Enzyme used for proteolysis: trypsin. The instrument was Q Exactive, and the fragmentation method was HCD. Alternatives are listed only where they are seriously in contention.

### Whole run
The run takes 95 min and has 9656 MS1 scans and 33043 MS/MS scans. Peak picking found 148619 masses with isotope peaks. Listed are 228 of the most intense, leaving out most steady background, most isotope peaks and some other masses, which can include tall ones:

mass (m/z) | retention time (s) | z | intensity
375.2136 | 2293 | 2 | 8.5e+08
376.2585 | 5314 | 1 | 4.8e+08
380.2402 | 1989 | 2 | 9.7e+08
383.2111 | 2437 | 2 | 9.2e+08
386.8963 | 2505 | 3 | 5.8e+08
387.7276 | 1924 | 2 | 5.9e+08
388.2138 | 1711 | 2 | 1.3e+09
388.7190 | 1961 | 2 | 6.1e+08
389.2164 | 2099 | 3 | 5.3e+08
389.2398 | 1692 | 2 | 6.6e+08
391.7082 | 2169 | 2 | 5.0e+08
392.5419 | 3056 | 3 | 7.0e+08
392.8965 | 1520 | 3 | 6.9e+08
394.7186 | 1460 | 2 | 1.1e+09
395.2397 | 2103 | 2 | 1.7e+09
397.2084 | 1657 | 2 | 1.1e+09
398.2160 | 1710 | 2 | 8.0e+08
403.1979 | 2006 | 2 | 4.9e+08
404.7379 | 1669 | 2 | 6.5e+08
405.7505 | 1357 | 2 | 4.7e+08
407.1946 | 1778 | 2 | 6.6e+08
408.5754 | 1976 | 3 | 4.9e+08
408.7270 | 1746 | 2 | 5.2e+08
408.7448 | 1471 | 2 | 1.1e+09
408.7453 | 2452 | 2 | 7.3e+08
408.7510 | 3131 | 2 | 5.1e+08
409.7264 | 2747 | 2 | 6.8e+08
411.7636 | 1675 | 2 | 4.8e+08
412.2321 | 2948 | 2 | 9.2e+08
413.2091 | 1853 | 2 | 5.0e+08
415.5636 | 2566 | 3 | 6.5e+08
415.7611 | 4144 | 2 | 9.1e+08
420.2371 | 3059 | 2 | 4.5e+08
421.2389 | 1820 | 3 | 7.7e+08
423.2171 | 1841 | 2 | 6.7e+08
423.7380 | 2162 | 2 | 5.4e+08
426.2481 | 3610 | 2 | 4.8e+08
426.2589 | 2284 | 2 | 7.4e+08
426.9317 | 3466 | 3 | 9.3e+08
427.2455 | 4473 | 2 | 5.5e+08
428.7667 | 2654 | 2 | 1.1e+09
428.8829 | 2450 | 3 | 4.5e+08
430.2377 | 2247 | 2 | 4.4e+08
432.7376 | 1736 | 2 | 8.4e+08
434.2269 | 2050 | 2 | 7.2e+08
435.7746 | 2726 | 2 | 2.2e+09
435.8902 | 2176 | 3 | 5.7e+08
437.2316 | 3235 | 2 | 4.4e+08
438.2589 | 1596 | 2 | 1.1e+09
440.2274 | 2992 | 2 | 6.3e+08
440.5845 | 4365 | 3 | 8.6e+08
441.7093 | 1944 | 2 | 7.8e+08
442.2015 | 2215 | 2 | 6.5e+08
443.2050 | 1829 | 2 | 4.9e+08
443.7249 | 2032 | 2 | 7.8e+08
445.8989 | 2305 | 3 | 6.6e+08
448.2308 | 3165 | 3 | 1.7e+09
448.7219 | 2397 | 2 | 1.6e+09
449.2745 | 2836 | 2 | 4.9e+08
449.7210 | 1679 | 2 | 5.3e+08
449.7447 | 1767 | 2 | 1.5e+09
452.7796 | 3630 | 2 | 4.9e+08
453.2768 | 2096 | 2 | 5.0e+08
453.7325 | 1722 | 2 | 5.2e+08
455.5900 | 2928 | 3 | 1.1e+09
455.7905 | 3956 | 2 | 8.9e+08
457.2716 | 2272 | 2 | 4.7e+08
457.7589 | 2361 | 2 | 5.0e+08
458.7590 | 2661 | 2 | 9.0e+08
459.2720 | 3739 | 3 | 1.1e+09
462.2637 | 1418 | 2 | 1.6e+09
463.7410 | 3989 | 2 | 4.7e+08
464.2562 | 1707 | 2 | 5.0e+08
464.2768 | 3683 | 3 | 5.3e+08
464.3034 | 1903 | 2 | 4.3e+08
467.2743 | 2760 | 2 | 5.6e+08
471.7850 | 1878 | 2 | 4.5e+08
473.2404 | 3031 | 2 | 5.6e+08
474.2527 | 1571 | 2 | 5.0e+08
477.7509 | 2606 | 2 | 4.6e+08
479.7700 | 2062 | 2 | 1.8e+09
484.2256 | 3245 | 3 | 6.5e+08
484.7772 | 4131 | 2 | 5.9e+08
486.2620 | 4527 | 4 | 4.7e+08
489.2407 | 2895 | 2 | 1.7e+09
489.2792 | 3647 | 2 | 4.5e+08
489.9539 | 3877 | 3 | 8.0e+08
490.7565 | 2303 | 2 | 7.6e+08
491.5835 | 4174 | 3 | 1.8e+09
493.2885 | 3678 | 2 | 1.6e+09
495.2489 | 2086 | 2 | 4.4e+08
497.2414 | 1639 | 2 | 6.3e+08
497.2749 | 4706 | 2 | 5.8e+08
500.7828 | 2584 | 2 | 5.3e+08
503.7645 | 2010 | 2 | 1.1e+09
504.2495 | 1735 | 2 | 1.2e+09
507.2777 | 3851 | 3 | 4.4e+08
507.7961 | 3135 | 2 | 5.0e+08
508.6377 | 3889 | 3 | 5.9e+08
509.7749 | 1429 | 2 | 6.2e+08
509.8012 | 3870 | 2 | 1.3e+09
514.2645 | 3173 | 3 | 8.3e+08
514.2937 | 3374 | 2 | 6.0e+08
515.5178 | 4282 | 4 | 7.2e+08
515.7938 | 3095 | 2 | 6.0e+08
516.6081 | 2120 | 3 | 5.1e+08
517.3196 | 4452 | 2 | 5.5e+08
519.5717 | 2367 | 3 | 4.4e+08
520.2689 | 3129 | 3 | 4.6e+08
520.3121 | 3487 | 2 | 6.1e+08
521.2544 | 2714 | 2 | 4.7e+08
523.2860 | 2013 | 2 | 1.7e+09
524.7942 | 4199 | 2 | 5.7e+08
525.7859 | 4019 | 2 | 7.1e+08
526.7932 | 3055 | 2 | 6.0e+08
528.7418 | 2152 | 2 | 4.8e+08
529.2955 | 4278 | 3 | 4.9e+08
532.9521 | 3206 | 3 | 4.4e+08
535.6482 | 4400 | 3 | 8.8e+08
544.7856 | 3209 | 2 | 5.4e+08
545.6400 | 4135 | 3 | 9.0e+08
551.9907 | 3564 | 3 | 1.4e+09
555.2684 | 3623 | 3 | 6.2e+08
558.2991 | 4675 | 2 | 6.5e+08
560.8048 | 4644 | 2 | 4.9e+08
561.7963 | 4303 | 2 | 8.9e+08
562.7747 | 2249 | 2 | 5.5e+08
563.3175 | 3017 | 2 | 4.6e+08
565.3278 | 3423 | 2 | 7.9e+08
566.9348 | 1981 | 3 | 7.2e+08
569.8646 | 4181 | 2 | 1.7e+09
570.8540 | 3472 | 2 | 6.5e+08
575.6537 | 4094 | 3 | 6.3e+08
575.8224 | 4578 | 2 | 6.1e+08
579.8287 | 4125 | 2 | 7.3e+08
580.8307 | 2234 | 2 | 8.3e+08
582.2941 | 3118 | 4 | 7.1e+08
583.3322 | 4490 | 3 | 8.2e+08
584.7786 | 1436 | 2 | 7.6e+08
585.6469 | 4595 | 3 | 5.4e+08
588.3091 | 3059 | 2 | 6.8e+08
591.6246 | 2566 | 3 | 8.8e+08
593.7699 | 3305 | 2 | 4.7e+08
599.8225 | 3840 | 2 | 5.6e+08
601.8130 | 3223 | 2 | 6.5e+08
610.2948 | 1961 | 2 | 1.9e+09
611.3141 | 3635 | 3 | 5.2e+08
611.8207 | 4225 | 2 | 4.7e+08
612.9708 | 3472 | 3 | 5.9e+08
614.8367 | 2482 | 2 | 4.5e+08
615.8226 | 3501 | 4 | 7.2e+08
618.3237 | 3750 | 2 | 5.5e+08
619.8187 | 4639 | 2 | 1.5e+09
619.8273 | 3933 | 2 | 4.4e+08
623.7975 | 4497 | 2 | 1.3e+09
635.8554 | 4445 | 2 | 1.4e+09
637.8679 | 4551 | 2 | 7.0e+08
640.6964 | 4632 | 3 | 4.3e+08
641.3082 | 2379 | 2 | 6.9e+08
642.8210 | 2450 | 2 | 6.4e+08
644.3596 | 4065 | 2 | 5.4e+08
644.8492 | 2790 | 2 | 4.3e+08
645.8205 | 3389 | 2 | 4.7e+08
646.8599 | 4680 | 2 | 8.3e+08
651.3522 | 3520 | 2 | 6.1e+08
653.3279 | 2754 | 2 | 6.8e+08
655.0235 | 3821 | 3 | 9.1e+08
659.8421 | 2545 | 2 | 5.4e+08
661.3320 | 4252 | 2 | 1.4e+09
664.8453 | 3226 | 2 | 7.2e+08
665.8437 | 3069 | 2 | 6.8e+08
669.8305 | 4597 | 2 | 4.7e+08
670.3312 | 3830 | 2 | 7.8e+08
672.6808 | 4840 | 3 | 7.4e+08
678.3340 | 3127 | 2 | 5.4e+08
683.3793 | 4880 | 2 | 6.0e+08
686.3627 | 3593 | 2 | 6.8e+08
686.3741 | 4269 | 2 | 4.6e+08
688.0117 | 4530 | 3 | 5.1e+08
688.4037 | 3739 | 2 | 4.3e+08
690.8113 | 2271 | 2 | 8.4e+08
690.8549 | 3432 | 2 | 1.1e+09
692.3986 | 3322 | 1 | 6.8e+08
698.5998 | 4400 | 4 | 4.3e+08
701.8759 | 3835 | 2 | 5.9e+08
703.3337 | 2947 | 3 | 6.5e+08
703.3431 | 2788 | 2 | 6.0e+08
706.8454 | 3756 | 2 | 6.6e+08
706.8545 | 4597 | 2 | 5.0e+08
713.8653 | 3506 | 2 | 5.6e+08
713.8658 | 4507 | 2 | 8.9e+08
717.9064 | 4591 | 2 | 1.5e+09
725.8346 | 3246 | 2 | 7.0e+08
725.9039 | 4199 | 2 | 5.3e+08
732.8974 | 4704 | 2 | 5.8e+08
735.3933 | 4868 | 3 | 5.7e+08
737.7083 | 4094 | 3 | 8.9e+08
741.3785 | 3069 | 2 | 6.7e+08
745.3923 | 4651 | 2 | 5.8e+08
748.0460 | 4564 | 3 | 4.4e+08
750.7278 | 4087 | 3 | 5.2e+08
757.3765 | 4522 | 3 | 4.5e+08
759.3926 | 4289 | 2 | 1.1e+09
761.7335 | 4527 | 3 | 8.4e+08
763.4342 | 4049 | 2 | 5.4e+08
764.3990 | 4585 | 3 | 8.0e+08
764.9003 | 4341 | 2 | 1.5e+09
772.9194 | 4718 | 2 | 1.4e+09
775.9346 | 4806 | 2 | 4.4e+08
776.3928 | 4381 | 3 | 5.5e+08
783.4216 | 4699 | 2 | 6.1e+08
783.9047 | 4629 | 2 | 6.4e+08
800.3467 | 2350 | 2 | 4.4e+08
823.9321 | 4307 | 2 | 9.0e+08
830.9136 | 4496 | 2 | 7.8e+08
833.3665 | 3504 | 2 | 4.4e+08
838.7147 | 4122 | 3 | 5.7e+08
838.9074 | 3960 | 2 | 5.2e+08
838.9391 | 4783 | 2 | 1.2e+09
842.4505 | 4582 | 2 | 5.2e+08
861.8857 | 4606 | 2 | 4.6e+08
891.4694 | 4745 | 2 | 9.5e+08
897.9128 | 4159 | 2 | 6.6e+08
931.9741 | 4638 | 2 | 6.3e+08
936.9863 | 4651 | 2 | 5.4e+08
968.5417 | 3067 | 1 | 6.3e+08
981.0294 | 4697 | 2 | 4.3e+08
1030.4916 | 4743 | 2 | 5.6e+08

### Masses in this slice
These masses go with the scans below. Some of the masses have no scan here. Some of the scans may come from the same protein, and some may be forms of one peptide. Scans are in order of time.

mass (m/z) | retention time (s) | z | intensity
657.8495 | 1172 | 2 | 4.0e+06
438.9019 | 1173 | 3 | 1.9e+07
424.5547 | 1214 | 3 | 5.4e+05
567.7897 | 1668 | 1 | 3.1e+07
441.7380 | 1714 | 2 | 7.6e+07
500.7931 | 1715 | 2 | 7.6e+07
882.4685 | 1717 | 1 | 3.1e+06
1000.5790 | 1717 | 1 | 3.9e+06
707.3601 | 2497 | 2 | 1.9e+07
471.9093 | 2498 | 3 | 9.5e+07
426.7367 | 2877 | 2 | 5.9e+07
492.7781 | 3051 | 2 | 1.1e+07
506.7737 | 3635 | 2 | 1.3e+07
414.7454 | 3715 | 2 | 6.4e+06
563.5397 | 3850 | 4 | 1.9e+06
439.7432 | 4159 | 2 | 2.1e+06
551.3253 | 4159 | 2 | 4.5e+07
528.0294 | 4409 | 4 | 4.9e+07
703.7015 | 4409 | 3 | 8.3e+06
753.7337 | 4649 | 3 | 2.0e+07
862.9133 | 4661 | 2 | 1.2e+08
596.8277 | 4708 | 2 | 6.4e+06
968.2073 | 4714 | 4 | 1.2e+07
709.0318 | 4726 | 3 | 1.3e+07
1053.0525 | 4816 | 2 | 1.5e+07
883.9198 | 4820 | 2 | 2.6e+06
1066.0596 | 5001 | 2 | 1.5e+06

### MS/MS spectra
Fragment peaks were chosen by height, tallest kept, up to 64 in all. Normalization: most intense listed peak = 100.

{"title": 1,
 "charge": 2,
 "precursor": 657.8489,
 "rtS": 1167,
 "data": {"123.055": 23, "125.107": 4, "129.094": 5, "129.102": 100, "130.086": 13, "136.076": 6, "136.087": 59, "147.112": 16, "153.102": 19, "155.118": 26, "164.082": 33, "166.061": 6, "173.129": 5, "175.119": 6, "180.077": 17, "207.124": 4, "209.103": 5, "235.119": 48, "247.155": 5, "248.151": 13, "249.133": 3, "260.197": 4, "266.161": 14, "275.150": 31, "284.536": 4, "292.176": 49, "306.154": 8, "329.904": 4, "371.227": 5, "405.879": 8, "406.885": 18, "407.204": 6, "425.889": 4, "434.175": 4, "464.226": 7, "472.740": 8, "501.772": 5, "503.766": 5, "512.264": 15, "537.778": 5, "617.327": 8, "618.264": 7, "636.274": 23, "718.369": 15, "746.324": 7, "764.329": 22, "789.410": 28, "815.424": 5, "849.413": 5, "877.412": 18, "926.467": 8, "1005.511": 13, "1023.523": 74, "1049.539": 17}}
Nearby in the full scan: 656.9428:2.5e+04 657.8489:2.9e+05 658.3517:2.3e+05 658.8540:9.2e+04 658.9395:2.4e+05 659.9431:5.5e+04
Marked peaks:
y1 +K 147.112
y2 +L 260.197
y5 +NDQ 617.327
y6 +T 718.369
y7 +A 789.410
y8 +H 926.467
y9 +P 1023.523
y9^2 512.264
b1 +(+26)-H 164.082
b2 +K 292.176
b8^2 464.226
y1-18 129.102
y1-17 130.086
y3-17 371.227
y9-18 1005.511
b2-17 275.150
a1 136.087
PH-28 internal 207.124
HA internal 209.103
PH internal 235.119
PHA internal 306.154
PHAT internal 407.204
PHATND internal 636.274
Leading candidate: (+26)-HKPHATNDQLK
ID confidence: good

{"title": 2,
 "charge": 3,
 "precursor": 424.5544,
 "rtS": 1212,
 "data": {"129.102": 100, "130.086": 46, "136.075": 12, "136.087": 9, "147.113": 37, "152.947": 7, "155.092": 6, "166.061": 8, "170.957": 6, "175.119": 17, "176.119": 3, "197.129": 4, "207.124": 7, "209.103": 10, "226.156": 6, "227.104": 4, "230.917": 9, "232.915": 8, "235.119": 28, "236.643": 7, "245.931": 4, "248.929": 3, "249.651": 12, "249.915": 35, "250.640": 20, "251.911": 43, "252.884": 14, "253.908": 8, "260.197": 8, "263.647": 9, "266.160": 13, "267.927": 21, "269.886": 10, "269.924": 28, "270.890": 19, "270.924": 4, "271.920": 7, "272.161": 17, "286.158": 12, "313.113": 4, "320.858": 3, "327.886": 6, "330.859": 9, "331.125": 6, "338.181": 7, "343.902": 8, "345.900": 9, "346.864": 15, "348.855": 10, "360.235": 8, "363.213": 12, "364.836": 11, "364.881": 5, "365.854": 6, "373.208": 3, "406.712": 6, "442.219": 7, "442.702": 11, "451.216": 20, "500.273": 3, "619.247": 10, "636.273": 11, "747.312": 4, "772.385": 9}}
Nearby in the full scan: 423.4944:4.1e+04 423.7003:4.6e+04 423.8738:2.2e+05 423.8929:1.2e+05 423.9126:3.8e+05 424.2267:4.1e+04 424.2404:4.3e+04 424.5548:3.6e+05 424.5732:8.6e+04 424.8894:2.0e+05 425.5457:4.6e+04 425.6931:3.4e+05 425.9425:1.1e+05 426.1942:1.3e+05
Marked peaks:
y1 +K 147.113
y2 +L 260.197
y7 772.385
b2 +HK 266.160
b3 +P 363.213
b4 +H 500.273
b4^2 250.640
b5^2 +A 286.158
b8^2 +TN(-nh3)D 442.702
y1-18 129.102
y1-17 130.086
PHATN(-nh3)D internal 619.247
Leading candidate: HKPHATN(-nh3)DQLK
ID confidence: tentative
Next best: HKPHATNDQ(-nh3)LK (speculative)
Same sequence; the site is what is uncertain.

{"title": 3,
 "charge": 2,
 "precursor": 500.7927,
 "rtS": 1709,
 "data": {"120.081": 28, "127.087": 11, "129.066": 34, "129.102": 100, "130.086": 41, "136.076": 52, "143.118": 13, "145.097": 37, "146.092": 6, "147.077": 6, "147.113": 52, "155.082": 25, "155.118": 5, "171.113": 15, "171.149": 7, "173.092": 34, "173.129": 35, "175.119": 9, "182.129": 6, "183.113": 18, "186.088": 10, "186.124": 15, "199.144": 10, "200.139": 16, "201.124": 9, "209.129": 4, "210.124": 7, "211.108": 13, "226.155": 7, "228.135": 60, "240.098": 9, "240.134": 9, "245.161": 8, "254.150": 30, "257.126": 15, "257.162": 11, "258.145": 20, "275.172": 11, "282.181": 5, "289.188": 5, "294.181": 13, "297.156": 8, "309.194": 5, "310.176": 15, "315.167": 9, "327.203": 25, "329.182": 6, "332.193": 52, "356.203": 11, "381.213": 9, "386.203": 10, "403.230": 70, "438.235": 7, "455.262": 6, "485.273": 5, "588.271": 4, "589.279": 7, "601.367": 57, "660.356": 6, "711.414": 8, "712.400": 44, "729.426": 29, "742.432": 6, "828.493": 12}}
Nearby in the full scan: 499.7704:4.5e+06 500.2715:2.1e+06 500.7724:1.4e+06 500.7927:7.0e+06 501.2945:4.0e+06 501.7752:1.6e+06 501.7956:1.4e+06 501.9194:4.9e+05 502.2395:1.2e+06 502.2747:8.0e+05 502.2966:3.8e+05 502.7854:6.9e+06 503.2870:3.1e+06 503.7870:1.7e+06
Marked peaks:
y1 +K 147.113
y2 +Q 275.172
y3 +G 332.193
y4 +A 403.230
y6 +VV 601.367
y7 +Q 729.426
y8 +V 828.493
b2 +AT 173.092
y1-18 129.102
y1-17 130.086
y2-18 257.162
y2-17 258.145
y3-17 315.167
y4-17 386.203
y5-17 485.273
y7-17 712.400
b2-18 155.082
b3-18 254.150
a2 145.097
AG internal 129.066
VA-28 internal 143.118
VA internal 171.113
VV-28 internal 171.149
TV-28 internal 173.129
TV-18 internal 183.113
GQ internal 186.088
VV internal 199.144
VQ-28 internal 200.139
TV internal 201.124
VQ internal 228.135
AGQ internal 257.126
VQV internal 327.203
TVQ internal 329.182
Leading candidate: ATVQVVAGQK
ID confidence: firm

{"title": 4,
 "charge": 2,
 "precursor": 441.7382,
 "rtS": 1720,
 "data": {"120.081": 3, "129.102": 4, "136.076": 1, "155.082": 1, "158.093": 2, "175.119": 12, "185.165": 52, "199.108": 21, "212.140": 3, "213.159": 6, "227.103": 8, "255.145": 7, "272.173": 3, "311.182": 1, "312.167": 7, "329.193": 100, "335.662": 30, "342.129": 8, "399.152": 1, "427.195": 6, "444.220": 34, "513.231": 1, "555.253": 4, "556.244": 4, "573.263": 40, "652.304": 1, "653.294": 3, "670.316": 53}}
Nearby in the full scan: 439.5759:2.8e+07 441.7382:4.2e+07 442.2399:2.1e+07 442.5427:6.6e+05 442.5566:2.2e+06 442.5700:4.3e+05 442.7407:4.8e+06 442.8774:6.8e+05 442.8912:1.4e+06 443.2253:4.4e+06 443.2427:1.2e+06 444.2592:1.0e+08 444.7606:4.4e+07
Marked peaks:
y1 +R 175.119
y2 +P 272.173
y3 +G 329.193
y4 +D 444.220
y5 +E 573.263
y6 +P 670.316
y6^2 335.662
b2 +VL 213.159
y1-17 158.093
y2-17 255.145
y3-18 311.182
y3-17 312.167
y4-17 427.195
y5-18 555.253
y6-18 652.304
y6-17 653.294
a2 185.165
GP internal 155.082
PE-28 internal 199.108
PE internal 227.103
PED internal 342.129
PEDG internal 399.152
Leading candidate: VLPEDGPR
ID confidence: firm

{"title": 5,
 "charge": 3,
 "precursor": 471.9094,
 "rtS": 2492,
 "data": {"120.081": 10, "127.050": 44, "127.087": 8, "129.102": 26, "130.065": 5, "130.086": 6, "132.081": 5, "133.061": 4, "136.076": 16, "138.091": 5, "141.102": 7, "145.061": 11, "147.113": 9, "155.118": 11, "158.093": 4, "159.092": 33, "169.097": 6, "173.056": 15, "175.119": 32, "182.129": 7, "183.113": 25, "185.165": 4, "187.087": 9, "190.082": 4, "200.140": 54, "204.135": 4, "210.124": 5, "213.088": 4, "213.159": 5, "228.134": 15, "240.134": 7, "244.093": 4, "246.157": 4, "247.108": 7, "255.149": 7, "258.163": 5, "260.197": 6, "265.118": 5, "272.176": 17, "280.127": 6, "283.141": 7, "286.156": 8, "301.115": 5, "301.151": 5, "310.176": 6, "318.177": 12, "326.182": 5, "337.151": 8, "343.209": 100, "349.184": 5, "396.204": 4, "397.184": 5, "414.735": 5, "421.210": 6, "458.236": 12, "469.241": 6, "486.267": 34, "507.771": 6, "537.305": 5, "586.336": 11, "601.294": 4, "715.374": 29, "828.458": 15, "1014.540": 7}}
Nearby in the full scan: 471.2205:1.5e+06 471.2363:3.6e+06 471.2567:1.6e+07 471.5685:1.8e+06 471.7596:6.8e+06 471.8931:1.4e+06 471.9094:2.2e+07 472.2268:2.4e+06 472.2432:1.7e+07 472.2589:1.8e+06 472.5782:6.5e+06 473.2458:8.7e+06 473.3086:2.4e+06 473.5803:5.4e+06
Marked peaks:
y1 +R 175.119
y2 +A 246.157
y3 +P 343.209
y4 +D 458.236
y5 +K 586.336
y6 +E 715.374
y7 +I 828.458
y7^2 414.735
y8 +W 1014.540
y8^2 507.771
b2 +GD 173.056
b3 +Q 301.115
y1-17 158.093
y3-17 326.182
y6-18^2 349.184
a2 145.061
imm W 159.092
Leading candidate: GDQVWIEKDPAR
ID confidence: firm

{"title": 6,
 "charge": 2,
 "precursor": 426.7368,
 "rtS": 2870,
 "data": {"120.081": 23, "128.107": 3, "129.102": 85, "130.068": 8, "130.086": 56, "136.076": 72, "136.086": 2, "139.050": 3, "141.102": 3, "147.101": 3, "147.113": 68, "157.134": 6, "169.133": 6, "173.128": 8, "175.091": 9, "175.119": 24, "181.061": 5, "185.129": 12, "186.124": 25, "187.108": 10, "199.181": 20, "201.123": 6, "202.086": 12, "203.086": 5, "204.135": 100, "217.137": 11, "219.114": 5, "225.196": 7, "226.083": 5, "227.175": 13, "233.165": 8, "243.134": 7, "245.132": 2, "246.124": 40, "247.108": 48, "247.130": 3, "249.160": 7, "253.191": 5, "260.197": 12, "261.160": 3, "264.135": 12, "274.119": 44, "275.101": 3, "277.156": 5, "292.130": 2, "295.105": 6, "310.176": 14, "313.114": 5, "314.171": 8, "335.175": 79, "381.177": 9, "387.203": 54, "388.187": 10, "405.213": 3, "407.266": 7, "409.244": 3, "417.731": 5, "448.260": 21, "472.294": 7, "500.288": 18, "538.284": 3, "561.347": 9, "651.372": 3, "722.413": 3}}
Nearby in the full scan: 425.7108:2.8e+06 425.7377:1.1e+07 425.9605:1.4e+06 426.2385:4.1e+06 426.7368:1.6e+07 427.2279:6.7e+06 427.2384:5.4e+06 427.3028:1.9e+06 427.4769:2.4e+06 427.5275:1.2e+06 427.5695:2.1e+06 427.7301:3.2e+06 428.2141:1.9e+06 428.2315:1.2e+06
Marked peaks:
y1 +K 147.113
y2 +G 204.135
y3 +M 335.175
y4 +I 448.260
y5 +L 561.347
b2 +QY 292.130
b3 +L 405.213
y1-18 129.102
y1-17 130.086
y2-18 186.124
y2-17 187.108
b2-18 274.119
b2-17 275.101
b3-18 387.203
b3-17 388.187
b4-18 500.288
a2 264.135
p-18^2 417.731
LI-28 internal 199.181
IM-28 internal 217.137
LI internal 227.175
IM internal 245.132
YL-28 internal 249.160
YL internal 277.156
imm Y 136.076
Leading candidate: QYLIMGK
ID confidence: firm

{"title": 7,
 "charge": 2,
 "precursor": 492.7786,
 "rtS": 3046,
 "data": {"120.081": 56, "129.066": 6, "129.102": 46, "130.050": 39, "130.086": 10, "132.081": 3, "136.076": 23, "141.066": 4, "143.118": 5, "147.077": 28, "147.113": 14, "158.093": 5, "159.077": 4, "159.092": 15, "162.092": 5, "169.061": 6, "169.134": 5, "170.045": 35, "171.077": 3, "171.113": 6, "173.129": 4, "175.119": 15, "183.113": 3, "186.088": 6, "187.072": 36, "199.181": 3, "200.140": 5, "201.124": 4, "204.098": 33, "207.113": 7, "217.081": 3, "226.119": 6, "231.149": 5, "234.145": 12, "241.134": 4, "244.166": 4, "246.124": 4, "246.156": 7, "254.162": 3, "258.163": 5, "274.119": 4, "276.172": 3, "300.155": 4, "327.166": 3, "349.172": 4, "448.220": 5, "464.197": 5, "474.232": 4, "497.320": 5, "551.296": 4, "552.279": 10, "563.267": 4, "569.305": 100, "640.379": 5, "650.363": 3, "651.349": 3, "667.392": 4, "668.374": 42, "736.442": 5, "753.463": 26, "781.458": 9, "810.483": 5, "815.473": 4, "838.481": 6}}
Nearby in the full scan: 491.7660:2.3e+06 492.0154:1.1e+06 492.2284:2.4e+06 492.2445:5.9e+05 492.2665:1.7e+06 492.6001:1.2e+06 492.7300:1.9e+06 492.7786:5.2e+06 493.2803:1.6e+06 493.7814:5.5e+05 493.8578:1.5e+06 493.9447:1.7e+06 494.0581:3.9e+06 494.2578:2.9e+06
Marked peaks:
y1 +Q 147.077
y2 +G 204.098
b2 +RP 254.162
b5 +SLD 569.305
b6 +V 668.374
b7 +I 781.458
b8 +G 838.481
y1-18 129.066
y1-17 130.050
y2-18 186.088
y2-17 187.072
y3-17 300.155
b5-18 551.296
b5-17 552.279
b6-18 650.363
b6-17 651.349
a6 640.379
a7 753.463
a8 810.483
IG-28 internal 143.118
IG internal 171.113
SL-28 internal 173.129
SL-18 internal 183.113
SL internal 201.124
Leading candidate: RPSLDVIGQ
ID confidence: firm

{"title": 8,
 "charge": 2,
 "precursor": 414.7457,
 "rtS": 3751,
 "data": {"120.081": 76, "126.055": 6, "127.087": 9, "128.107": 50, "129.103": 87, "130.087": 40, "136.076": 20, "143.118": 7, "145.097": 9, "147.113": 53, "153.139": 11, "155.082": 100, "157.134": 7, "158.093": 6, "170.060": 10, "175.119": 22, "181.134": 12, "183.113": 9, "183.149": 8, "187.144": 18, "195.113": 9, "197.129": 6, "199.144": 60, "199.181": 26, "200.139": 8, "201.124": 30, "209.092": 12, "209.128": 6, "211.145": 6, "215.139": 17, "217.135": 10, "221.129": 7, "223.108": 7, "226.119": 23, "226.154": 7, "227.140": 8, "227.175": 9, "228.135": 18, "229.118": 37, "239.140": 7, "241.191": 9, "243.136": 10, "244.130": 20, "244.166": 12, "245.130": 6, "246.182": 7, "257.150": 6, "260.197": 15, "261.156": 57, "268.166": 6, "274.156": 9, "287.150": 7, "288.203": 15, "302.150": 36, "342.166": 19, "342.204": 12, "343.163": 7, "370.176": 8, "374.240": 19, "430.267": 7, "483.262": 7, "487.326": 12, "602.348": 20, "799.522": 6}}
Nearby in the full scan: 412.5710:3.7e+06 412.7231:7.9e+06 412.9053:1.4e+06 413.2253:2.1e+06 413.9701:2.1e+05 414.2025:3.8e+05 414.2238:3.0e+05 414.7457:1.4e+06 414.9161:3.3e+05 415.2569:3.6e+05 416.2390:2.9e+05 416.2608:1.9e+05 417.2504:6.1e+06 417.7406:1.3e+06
Marked peaks: -
Leading candidate: no peptide assigned

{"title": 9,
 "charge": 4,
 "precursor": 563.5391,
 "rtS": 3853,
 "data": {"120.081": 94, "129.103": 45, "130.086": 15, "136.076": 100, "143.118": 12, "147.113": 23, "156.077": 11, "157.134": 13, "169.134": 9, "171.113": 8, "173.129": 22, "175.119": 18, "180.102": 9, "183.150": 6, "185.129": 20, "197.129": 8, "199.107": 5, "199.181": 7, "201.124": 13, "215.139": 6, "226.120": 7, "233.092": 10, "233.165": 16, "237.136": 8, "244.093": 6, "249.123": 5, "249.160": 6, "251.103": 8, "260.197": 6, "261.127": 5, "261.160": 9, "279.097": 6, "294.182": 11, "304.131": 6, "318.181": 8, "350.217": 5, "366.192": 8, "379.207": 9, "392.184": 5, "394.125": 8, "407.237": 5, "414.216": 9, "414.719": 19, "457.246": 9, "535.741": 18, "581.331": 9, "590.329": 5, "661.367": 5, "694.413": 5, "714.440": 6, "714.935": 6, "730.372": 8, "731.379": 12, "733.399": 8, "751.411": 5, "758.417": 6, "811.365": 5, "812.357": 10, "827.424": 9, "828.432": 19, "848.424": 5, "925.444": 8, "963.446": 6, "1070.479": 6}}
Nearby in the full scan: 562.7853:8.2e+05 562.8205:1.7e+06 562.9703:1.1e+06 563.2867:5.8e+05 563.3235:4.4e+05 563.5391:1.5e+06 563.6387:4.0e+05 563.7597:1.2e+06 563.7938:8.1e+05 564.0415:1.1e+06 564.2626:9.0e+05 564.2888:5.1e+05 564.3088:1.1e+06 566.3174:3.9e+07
Marked peaks:
y1 +H 156.077
y4^2 +EES 251.103
y9 1070.479
y9^2 535.741
b2 +VH 237.136
b3 +L 350.217
b4 +G 407.237
b8 751.411
b8-18 733.399
imm F 120.081
Leading candidate: VHLGVSSAFLAVPTEKNEESH
ID confidence: tentative

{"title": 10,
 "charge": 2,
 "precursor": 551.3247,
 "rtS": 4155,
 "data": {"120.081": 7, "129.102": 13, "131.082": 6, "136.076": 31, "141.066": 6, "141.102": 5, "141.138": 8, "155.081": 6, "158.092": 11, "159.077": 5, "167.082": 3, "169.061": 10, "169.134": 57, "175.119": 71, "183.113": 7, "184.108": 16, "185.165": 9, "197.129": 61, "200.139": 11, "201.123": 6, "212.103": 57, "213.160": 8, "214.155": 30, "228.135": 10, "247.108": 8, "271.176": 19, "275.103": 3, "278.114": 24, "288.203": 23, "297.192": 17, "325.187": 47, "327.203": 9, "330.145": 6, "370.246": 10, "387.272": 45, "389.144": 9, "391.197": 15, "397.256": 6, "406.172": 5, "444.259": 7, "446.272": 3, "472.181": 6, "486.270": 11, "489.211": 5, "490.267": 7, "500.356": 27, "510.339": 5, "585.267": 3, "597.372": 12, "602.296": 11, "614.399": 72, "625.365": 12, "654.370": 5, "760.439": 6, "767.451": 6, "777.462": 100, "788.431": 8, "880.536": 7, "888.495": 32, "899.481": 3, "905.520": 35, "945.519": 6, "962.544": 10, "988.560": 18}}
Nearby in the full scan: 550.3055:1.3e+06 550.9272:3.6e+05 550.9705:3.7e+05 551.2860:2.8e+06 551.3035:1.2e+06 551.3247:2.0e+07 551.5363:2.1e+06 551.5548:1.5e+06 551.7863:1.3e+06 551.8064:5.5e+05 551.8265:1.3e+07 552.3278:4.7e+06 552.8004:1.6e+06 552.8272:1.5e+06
Marked peaks:
y1 +R 175.119
y2 +I 288.203
y3 +V 387.272
y4 +I 500.356
y5 +N 614.399
y6 +Y 777.462
y7 +Q 905.520
y8 +G 962.544
b2 +(+26)-LG 197.129
b3 +Q 325.187
b5 +YN 602.296
y1-17 158.092
y2-17 271.176
y3-17 370.246
y5-17 597.372
y6-17 760.439
y7-17 888.495
y8-17 945.519
b5-17 585.267
a2 169.134
a3 297.192
IV-28 internal 185.165
NI-28 internal 200.139
IV internal 213.160
NI internal 228.135
YN internal 278.114
NIV internal 327.203
YNI internal 391.197
QYN internal 406.172
YNIV internal 490.267
imm Y 136.076
Leading candidate: (+26)-LGQYNIVIR
ID confidence: good

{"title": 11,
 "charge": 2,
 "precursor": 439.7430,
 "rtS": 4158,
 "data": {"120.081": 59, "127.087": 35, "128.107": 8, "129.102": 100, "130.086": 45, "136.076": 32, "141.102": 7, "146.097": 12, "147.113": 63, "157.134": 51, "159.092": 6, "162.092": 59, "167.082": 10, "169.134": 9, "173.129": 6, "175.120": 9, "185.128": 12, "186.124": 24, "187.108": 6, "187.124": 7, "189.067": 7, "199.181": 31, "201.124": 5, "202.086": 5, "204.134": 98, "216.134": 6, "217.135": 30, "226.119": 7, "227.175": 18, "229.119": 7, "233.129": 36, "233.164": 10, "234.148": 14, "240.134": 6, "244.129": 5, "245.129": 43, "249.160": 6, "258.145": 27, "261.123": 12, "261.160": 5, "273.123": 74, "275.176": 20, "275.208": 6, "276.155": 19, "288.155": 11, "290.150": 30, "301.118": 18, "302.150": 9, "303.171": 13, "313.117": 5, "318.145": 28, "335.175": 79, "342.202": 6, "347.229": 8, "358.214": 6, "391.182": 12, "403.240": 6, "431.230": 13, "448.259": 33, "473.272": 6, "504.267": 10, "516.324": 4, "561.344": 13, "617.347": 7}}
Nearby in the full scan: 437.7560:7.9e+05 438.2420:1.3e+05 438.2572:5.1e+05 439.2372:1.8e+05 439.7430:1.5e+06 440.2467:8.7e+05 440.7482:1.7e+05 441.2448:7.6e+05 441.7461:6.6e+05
Relative to scan 6, this peptide measures about 26.01 Da heavier. Recurring here: scan 6's y1, y2, y3, y4 and y5. Moved by the same mass: scan 6's b2 to 318.145, b3 to 431.230.
Marked peaks:
y1 +K 147.113
y2 +G 204.134
y3 +M 335.175
y4 +I 448.259
y5 +L 561.344
b2 +(+26)-QY 318.145
b3 +L 431.230
y1-18 129.102
y1-17 130.086
y2-18 186.124
y2-17 187.108
b2-17 301.118
a1 127.087
a2 290.150
LIM internal 358.214
imm Y 136.076
Leading candidate: (+26)-QYLIMGK
ID confidence: good

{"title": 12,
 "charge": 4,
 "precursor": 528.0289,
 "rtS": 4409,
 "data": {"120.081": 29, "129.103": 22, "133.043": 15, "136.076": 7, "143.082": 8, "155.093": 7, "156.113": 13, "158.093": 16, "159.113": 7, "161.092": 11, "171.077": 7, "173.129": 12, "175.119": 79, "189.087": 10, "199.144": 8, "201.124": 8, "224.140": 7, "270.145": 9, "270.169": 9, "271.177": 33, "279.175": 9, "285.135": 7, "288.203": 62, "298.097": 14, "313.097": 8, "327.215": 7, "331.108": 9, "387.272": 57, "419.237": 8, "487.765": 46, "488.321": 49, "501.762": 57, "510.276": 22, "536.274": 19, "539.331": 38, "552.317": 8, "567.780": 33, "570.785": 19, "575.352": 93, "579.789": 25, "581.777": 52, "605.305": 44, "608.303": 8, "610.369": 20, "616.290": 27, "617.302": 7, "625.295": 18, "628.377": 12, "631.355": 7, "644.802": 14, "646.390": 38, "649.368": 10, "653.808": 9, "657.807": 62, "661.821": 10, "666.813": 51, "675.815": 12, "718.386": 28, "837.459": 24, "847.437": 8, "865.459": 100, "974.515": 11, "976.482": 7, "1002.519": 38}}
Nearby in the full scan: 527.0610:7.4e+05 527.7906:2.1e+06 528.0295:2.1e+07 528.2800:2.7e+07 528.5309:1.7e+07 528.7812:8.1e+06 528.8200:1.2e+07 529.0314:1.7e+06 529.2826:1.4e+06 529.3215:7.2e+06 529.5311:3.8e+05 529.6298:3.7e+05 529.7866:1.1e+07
Marked peaks:
y1 +R 175.119
y2 +L 288.203
y3 +V 387.272
y4 +T 488.321
y5 +S 575.352
y6 +A 646.390
b3 +LGR 327.215
b5 +YD 605.305
b6 +L 718.386
b7 +F 865.459
b8 +H 1002.519
b8^2 501.762
b9^2 +C(cam) 581.777
b10^2 +S 625.295
b11^2 +T 675.815
y1-17 158.093
y2-17 271.177
y5-18^2 279.175
y6-18 628.377
b10-18^2 616.290
b11-18^2 666.813
a7 837.459
ST-28 internal 161.092
ST-18 internal 171.077
TV-28 internal 173.129
ST internal 189.087
TV internal 201.124
FH internal 285.135
HC(cam) internal 298.097
imm F 120.081
imm C(cam) 133.043
imm Y 136.076
Leading candidate: LGRYDLFHC(cam)STLASTVLR
ID confidence: firm

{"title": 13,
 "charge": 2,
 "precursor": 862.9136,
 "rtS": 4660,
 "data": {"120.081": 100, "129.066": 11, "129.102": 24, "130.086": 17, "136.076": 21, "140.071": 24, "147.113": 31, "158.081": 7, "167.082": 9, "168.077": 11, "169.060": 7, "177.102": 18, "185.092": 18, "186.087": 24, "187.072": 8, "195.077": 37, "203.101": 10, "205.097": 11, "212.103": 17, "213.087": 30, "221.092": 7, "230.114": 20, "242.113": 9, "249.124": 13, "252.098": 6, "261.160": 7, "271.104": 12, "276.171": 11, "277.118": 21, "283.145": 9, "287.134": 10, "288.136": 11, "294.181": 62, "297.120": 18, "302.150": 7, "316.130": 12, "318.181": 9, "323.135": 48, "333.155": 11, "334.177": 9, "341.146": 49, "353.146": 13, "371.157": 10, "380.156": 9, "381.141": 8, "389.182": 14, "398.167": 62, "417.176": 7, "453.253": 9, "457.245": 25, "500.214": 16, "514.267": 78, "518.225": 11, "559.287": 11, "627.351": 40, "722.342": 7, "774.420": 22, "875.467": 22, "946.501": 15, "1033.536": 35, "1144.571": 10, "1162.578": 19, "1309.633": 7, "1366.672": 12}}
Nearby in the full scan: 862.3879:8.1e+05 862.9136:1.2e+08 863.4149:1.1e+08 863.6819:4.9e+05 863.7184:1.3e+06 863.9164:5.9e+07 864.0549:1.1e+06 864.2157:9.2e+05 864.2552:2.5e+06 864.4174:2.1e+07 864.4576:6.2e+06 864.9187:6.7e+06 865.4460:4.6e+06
Marked peaks:
y1 +K 147.113
y2 +F 294.181
y3 +Y 457.245
y4 +G 514.267
y5 +L 627.351
y6 +F 774.420
y7 +T 875.467
y8 +A 946.501
y9 +S 1033.536
y10 +E 1162.578
y12 +GF 1366.672
y1-18 129.102
y1-17 130.086
y2-18 276.171
y10-18 1144.571
b2-18 213.087
b3-18 341.146
b4-18 398.167
a2 203.101
GF-28 internal 177.102
QG internal 186.087
GF internal 205.097
TQ-18 internal 212.103
GY internal 221.092
TQ internal 230.114
TF internal 249.124
FL internal 261.160
FE internal 277.118
TQG internal 287.134
FLG internal 318.181
QGF internal 333.155
LGY internal 334.177
imm F 120.081
imm Y 136.076
Leading candidate: ETQGFESATFLGYFK
ID confidence: firm

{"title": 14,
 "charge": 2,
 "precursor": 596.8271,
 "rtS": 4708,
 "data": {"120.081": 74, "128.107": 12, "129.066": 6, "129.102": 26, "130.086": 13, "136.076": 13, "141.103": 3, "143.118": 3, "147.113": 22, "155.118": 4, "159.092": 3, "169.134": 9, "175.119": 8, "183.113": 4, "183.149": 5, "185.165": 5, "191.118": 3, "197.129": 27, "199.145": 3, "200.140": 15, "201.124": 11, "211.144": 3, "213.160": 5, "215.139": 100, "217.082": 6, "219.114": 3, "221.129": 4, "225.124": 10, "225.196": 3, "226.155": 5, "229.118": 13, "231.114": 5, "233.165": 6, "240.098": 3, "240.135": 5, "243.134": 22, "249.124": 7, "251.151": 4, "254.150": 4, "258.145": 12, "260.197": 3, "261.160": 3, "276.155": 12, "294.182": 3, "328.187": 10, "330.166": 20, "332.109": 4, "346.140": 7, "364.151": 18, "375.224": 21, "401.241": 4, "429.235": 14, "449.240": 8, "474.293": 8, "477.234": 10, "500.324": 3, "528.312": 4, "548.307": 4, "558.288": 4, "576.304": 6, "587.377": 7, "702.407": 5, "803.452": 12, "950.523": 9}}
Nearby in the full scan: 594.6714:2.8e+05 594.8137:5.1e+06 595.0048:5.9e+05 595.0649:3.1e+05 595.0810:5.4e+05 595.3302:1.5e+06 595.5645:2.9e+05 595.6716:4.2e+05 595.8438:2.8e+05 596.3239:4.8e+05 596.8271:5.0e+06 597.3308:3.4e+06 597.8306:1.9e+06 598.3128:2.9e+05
Marked peaks:
y1 +K 147.113
y4 +RQR 587.377
y6 +SE 803.452
b2 +LF 261.160
b4 +ES 477.234
y1-18 129.102
y1-17 130.086
a2 233.165
a4 449.240
FES-18 internal 346.140
FES internal 364.151
imm F 120.081
Leading candidate: LFESERQRK
ID confidence: fair

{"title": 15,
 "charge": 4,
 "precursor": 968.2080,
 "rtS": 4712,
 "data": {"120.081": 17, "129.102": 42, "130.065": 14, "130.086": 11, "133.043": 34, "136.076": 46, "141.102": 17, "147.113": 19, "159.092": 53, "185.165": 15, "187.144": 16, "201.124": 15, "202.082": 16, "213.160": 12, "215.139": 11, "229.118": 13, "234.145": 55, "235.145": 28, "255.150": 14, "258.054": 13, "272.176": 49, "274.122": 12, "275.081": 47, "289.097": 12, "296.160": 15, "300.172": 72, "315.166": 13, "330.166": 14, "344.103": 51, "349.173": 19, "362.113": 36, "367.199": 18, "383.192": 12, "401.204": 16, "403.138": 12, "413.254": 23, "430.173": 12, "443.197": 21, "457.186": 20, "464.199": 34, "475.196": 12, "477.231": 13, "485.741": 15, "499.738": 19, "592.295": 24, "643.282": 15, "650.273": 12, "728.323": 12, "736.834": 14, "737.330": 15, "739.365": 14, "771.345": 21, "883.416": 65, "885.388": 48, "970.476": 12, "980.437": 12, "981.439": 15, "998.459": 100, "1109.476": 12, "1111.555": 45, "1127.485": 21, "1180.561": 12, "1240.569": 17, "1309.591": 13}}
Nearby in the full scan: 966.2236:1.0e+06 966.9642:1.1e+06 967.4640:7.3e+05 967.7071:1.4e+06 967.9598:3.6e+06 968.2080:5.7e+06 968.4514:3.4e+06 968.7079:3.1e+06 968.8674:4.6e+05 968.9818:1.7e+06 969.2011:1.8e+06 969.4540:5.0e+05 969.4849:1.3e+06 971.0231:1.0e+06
Marked peaks:
y1 +K 147.113
y2 +S 234.145
y3 +D 349.173
y4 +D 464.199
y5 +K 592.295
y6 +F 739.365
y8 +GS 883.416
y10 +EN(deam) 1127.485
y11 +L 1240.569
b5 643.282
b6 +Q 771.345
b7 +N 885.388
b7^2 443.197
b8^2 +L 499.738
b9 +I 1111.555
b12^2 +C(cam)NS 736.834
y1-18 129.102
y1-17 130.086
y9-18 980.437
y10-18 1109.476
b8-17 981.439
b12-17^2 728.323
a2 235.145
LV-28 internal 185.165
SL internal 201.124
NS internal 202.082
LV internal 213.160
VE internal 229.118
LW-28 internal 272.176
IC(cam) internal 274.122
C(cam)N internal 275.081
C(cam)Q internal 289.097
LW internal 300.172
NSL internal 315.166
C(cam)NS-18 internal 344.103
C(cam)NS internal 362.113
NC(cam)Q internal 403.138
LLW internal 413.254
IC(cam)NS internal 475.196
imm F 120.081
imm C(cam) 133.043
imm Y 136.076
imm W 159.092
b12^2+i 737.330
Leading candidate: YVEHNQNLIC(cam)NSLLWLVENC(cam)QLEN(deam)GSFKDDSK with an M+2 precursor
ID confidence: good

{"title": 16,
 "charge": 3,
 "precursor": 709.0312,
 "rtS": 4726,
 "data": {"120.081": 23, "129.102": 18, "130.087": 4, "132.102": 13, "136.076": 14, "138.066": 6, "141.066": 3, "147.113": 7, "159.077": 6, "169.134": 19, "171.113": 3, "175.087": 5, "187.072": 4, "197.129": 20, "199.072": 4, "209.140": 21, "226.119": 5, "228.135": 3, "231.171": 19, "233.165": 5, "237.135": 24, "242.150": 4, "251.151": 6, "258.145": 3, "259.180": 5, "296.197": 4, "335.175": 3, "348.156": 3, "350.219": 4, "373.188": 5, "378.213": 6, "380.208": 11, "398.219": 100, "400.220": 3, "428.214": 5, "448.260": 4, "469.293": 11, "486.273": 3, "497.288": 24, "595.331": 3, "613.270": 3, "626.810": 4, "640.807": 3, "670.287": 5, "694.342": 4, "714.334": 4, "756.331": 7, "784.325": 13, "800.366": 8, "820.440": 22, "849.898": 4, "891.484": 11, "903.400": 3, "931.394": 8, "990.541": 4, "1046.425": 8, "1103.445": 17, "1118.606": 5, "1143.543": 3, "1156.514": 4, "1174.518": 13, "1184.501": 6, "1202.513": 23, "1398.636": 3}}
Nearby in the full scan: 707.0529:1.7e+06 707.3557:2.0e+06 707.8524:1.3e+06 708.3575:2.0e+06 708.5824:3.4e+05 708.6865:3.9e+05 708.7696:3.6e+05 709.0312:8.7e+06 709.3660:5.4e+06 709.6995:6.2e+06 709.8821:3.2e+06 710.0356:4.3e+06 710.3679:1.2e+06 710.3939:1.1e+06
Marked peaks:
y1 +L 132.102
y2 +V 231.171
b3 +FLH 398.219
b4 +V 497.288
b10 1143.543
b11^2 +H 640.807
b14^2 +FDG 800.366
b15^2 +V 849.898
b3-18 380.208
a2 233.165
a4 469.293
VPV internal 296.197
LHV internal 350.219
imm F 120.081
Leading candidate: FLHVPDTFEGHFDGVPVVL
ID confidence: firm

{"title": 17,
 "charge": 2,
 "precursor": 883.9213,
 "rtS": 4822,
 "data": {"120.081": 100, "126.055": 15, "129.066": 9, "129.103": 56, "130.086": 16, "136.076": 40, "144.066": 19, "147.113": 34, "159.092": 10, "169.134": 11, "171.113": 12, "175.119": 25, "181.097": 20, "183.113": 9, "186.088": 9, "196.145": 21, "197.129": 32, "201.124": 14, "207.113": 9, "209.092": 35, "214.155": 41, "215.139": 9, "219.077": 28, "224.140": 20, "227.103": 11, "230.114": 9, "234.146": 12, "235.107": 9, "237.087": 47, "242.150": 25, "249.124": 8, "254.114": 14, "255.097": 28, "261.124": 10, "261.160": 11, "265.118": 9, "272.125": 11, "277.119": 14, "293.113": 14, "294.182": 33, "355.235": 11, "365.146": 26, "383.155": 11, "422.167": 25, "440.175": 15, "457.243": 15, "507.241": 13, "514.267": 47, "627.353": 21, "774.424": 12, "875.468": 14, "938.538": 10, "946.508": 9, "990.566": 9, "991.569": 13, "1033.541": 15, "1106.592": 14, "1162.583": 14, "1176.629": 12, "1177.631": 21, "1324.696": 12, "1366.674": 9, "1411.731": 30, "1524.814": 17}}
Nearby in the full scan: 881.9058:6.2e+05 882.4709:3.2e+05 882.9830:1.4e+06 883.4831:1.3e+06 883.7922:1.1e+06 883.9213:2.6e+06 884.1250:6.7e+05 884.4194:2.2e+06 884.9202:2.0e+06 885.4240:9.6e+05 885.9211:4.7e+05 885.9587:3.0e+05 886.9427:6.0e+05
Relative to scan 13, this peptide measures about 42.02 Da heavier. The peaks in common include that scan's y4, y5, y6, y7, y8, y9, y10 and y12.
Marked peaks:
y1 +K 147.113
y2 +F 294.182
y3 +Y 457.243
y4 +G 514.267
y5 +L 627.353
y6 +F 774.424
y7 +T 875.468
y8 +A 946.508
y9 +S 1033.541
y10 +E 1162.583
y12 +GF 1366.674
y1-18 129.103
y1-17 130.086
b2-18 255.097
b3-18 383.155
b4-18 440.175
a1 144.066
imm F 120.081
imm Y 136.076
Leading candidate: (ac)-ETQGFESATFLGYFK
ID confidence: fair

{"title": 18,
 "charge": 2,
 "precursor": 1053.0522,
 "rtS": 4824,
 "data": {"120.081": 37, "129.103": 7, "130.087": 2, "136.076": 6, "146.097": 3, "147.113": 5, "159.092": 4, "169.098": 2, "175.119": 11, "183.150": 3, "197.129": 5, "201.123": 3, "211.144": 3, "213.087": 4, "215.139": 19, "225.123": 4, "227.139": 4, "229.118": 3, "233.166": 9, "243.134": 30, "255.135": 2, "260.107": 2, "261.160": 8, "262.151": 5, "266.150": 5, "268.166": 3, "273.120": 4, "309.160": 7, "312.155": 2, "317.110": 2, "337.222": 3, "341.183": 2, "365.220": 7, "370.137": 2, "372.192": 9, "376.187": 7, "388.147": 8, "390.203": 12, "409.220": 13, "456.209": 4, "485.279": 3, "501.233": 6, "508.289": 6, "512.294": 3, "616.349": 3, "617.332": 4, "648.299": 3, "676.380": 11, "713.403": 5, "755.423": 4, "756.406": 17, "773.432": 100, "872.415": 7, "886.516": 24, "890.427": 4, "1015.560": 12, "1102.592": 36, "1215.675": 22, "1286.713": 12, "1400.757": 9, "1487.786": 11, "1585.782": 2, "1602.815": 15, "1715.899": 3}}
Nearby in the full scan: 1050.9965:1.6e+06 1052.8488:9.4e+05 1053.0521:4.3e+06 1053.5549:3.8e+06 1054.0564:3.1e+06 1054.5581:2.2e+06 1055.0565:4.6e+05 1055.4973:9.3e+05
Marked peaks:
y1 +R 175.119
y2 +S 262.151
y3 +F 409.220
y4 +V 508.289
y6 +PA 676.380
y7 +P 773.432
y8 +L 886.516
y9 +E 1015.560
y10 +S 1102.592
y11 +L 1215.675
y12 +A 1286.713
y13 +N 1400.757
y14 +S 1487.786
y15 +D 1602.815
y16 +L 1715.899
b2 +EL 243.134
b3 +F 390.203
b8 890.427
y7-18 755.423
y7-17 756.406
y15-17 1585.782
b2-18 225.123
b3-18 372.192
b4-18 485.279
b8-18 872.415
a2 215.139
PA internal 169.098
LP-28 internal 183.150
LS internal 201.123
LP internal 211.144
LD internal 229.118
LF-28 internal 233.166
LF internal 261.160
PPA internal 266.150
PAV internal 268.166
SNA internal 273.120
DSN internal 317.110
PPAV internal 365.220
FLD internal 376.187
DSNA internal 388.147
imm F 120.081
Leading candidate: ELFLDSNALSELPPAVFSR
ID confidence: firm

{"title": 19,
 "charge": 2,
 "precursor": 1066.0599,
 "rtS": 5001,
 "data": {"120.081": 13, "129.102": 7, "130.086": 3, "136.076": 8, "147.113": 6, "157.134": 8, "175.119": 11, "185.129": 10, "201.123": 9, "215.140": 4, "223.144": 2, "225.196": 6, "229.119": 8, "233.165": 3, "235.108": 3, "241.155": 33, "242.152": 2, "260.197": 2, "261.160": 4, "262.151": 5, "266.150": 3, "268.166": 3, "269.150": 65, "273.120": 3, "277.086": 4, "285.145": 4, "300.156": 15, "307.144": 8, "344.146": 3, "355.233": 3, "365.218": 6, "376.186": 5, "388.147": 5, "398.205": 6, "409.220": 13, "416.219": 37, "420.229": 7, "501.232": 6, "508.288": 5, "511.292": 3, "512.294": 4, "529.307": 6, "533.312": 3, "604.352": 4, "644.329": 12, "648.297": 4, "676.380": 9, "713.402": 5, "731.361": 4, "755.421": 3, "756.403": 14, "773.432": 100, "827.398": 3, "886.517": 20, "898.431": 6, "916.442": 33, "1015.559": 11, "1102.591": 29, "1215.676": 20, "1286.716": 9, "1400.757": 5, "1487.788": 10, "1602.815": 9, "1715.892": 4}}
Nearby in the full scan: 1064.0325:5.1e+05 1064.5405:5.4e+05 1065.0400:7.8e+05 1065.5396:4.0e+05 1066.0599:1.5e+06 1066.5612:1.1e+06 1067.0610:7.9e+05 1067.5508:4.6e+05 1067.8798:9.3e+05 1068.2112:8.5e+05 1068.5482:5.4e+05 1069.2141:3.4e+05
Against scan 18, the neutral mass is about 26.02 Da heavier. Shared peaks include that scan's y9, y10, y11, y12, y13, y14, y15 and y16. Shifted by that mass: that scan's b2 to 269.150, b3 to 416.219, b8 to 916.442.
Marked peaks:
y1 +R 175.119
y2 +S 262.151
y3 +F 409.220
y4 +V 508.288
y6 +PA 676.380
y7 +P 773.432
y8 +L 886.517
y9 +E 1015.559
y10 +S 1102.591
y11 +L 1215.676
y12 +A 1286.716
y13 +N 1400.757
y14 +S 1487.788
y15 +D 1602.815
y16 +L 1715.892
b2 +(+26)-EL 269.150
b3 +F 416.219
b4 +L 529.307
b5 +D 644.329
b6 +S 731.361
b8 +NA 916.442
y7-18 755.421
y7-17 756.403
b3-18 398.205
b4-18 511.292
b7-18 827.398
b8-18 898.431
a2 241.155
AL-28 internal 157.134
AL internal 185.129
LS internal 201.123
LD internal 229.119
LF-28 internal 233.165
FS internal 235.108
LF internal 261.160
PPA internal 266.150
PAV internal 268.166
SNA internal 273.120
PPAV internal 365.218
FLD internal 376.186
DSNA internal 388.147
imm F 120.081
Leading candidate: (+26)-ELFLDSNALSELPPAVFSR
ID confidence: good

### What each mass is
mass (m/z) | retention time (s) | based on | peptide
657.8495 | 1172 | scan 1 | (+26)-HKPHATNDQLK
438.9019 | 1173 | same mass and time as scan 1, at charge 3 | (+26)-HKPHATNDQLK
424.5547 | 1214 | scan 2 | HKPHATN(-nh3)DQLK (only a guess)
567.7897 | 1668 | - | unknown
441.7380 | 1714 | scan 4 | VLPEDGPR
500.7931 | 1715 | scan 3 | ATVQVVAGQK
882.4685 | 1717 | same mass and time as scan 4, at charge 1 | VLPEDGPR
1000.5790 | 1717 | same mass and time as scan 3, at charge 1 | ATVQVVAGQK
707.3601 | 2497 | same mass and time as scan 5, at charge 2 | GDQVWIEKDPAR
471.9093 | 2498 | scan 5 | GDQVWIEKDPAR
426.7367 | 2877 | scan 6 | QYLIMGK
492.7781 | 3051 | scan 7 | RPSLDVIGQ
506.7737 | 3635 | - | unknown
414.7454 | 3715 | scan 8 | unknown
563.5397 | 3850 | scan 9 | VHLGVSSAFLAVPTEKNEESH (uncertain)
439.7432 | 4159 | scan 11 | (+26)-QYLIMGK
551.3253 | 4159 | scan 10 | (+26)-LGQYNIVIR
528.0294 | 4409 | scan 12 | LGRYDLFHC(cam)STLASTVLR
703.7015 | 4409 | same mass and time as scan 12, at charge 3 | LGRYDLFHC(cam)STLASTVLR
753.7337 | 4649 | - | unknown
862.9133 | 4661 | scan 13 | ETQGFESATFLGYFK
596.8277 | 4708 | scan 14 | LFESERQRK (uncertain)
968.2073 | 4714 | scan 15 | YVEHNQNLIC(cam)NSLLWLVENC(cam)QLEN(deam)GSFKDDSK with an M+2 precursor
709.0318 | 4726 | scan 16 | FLHVPDTFEGHFDGVPVVL
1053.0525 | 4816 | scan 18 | ELFLDSNALSELPPAVFSR
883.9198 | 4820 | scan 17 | (ac)-ETQGFESATFLGYFK (uncertain)
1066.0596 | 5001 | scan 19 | (+26)-ELFLDSNALSELPPAVFSR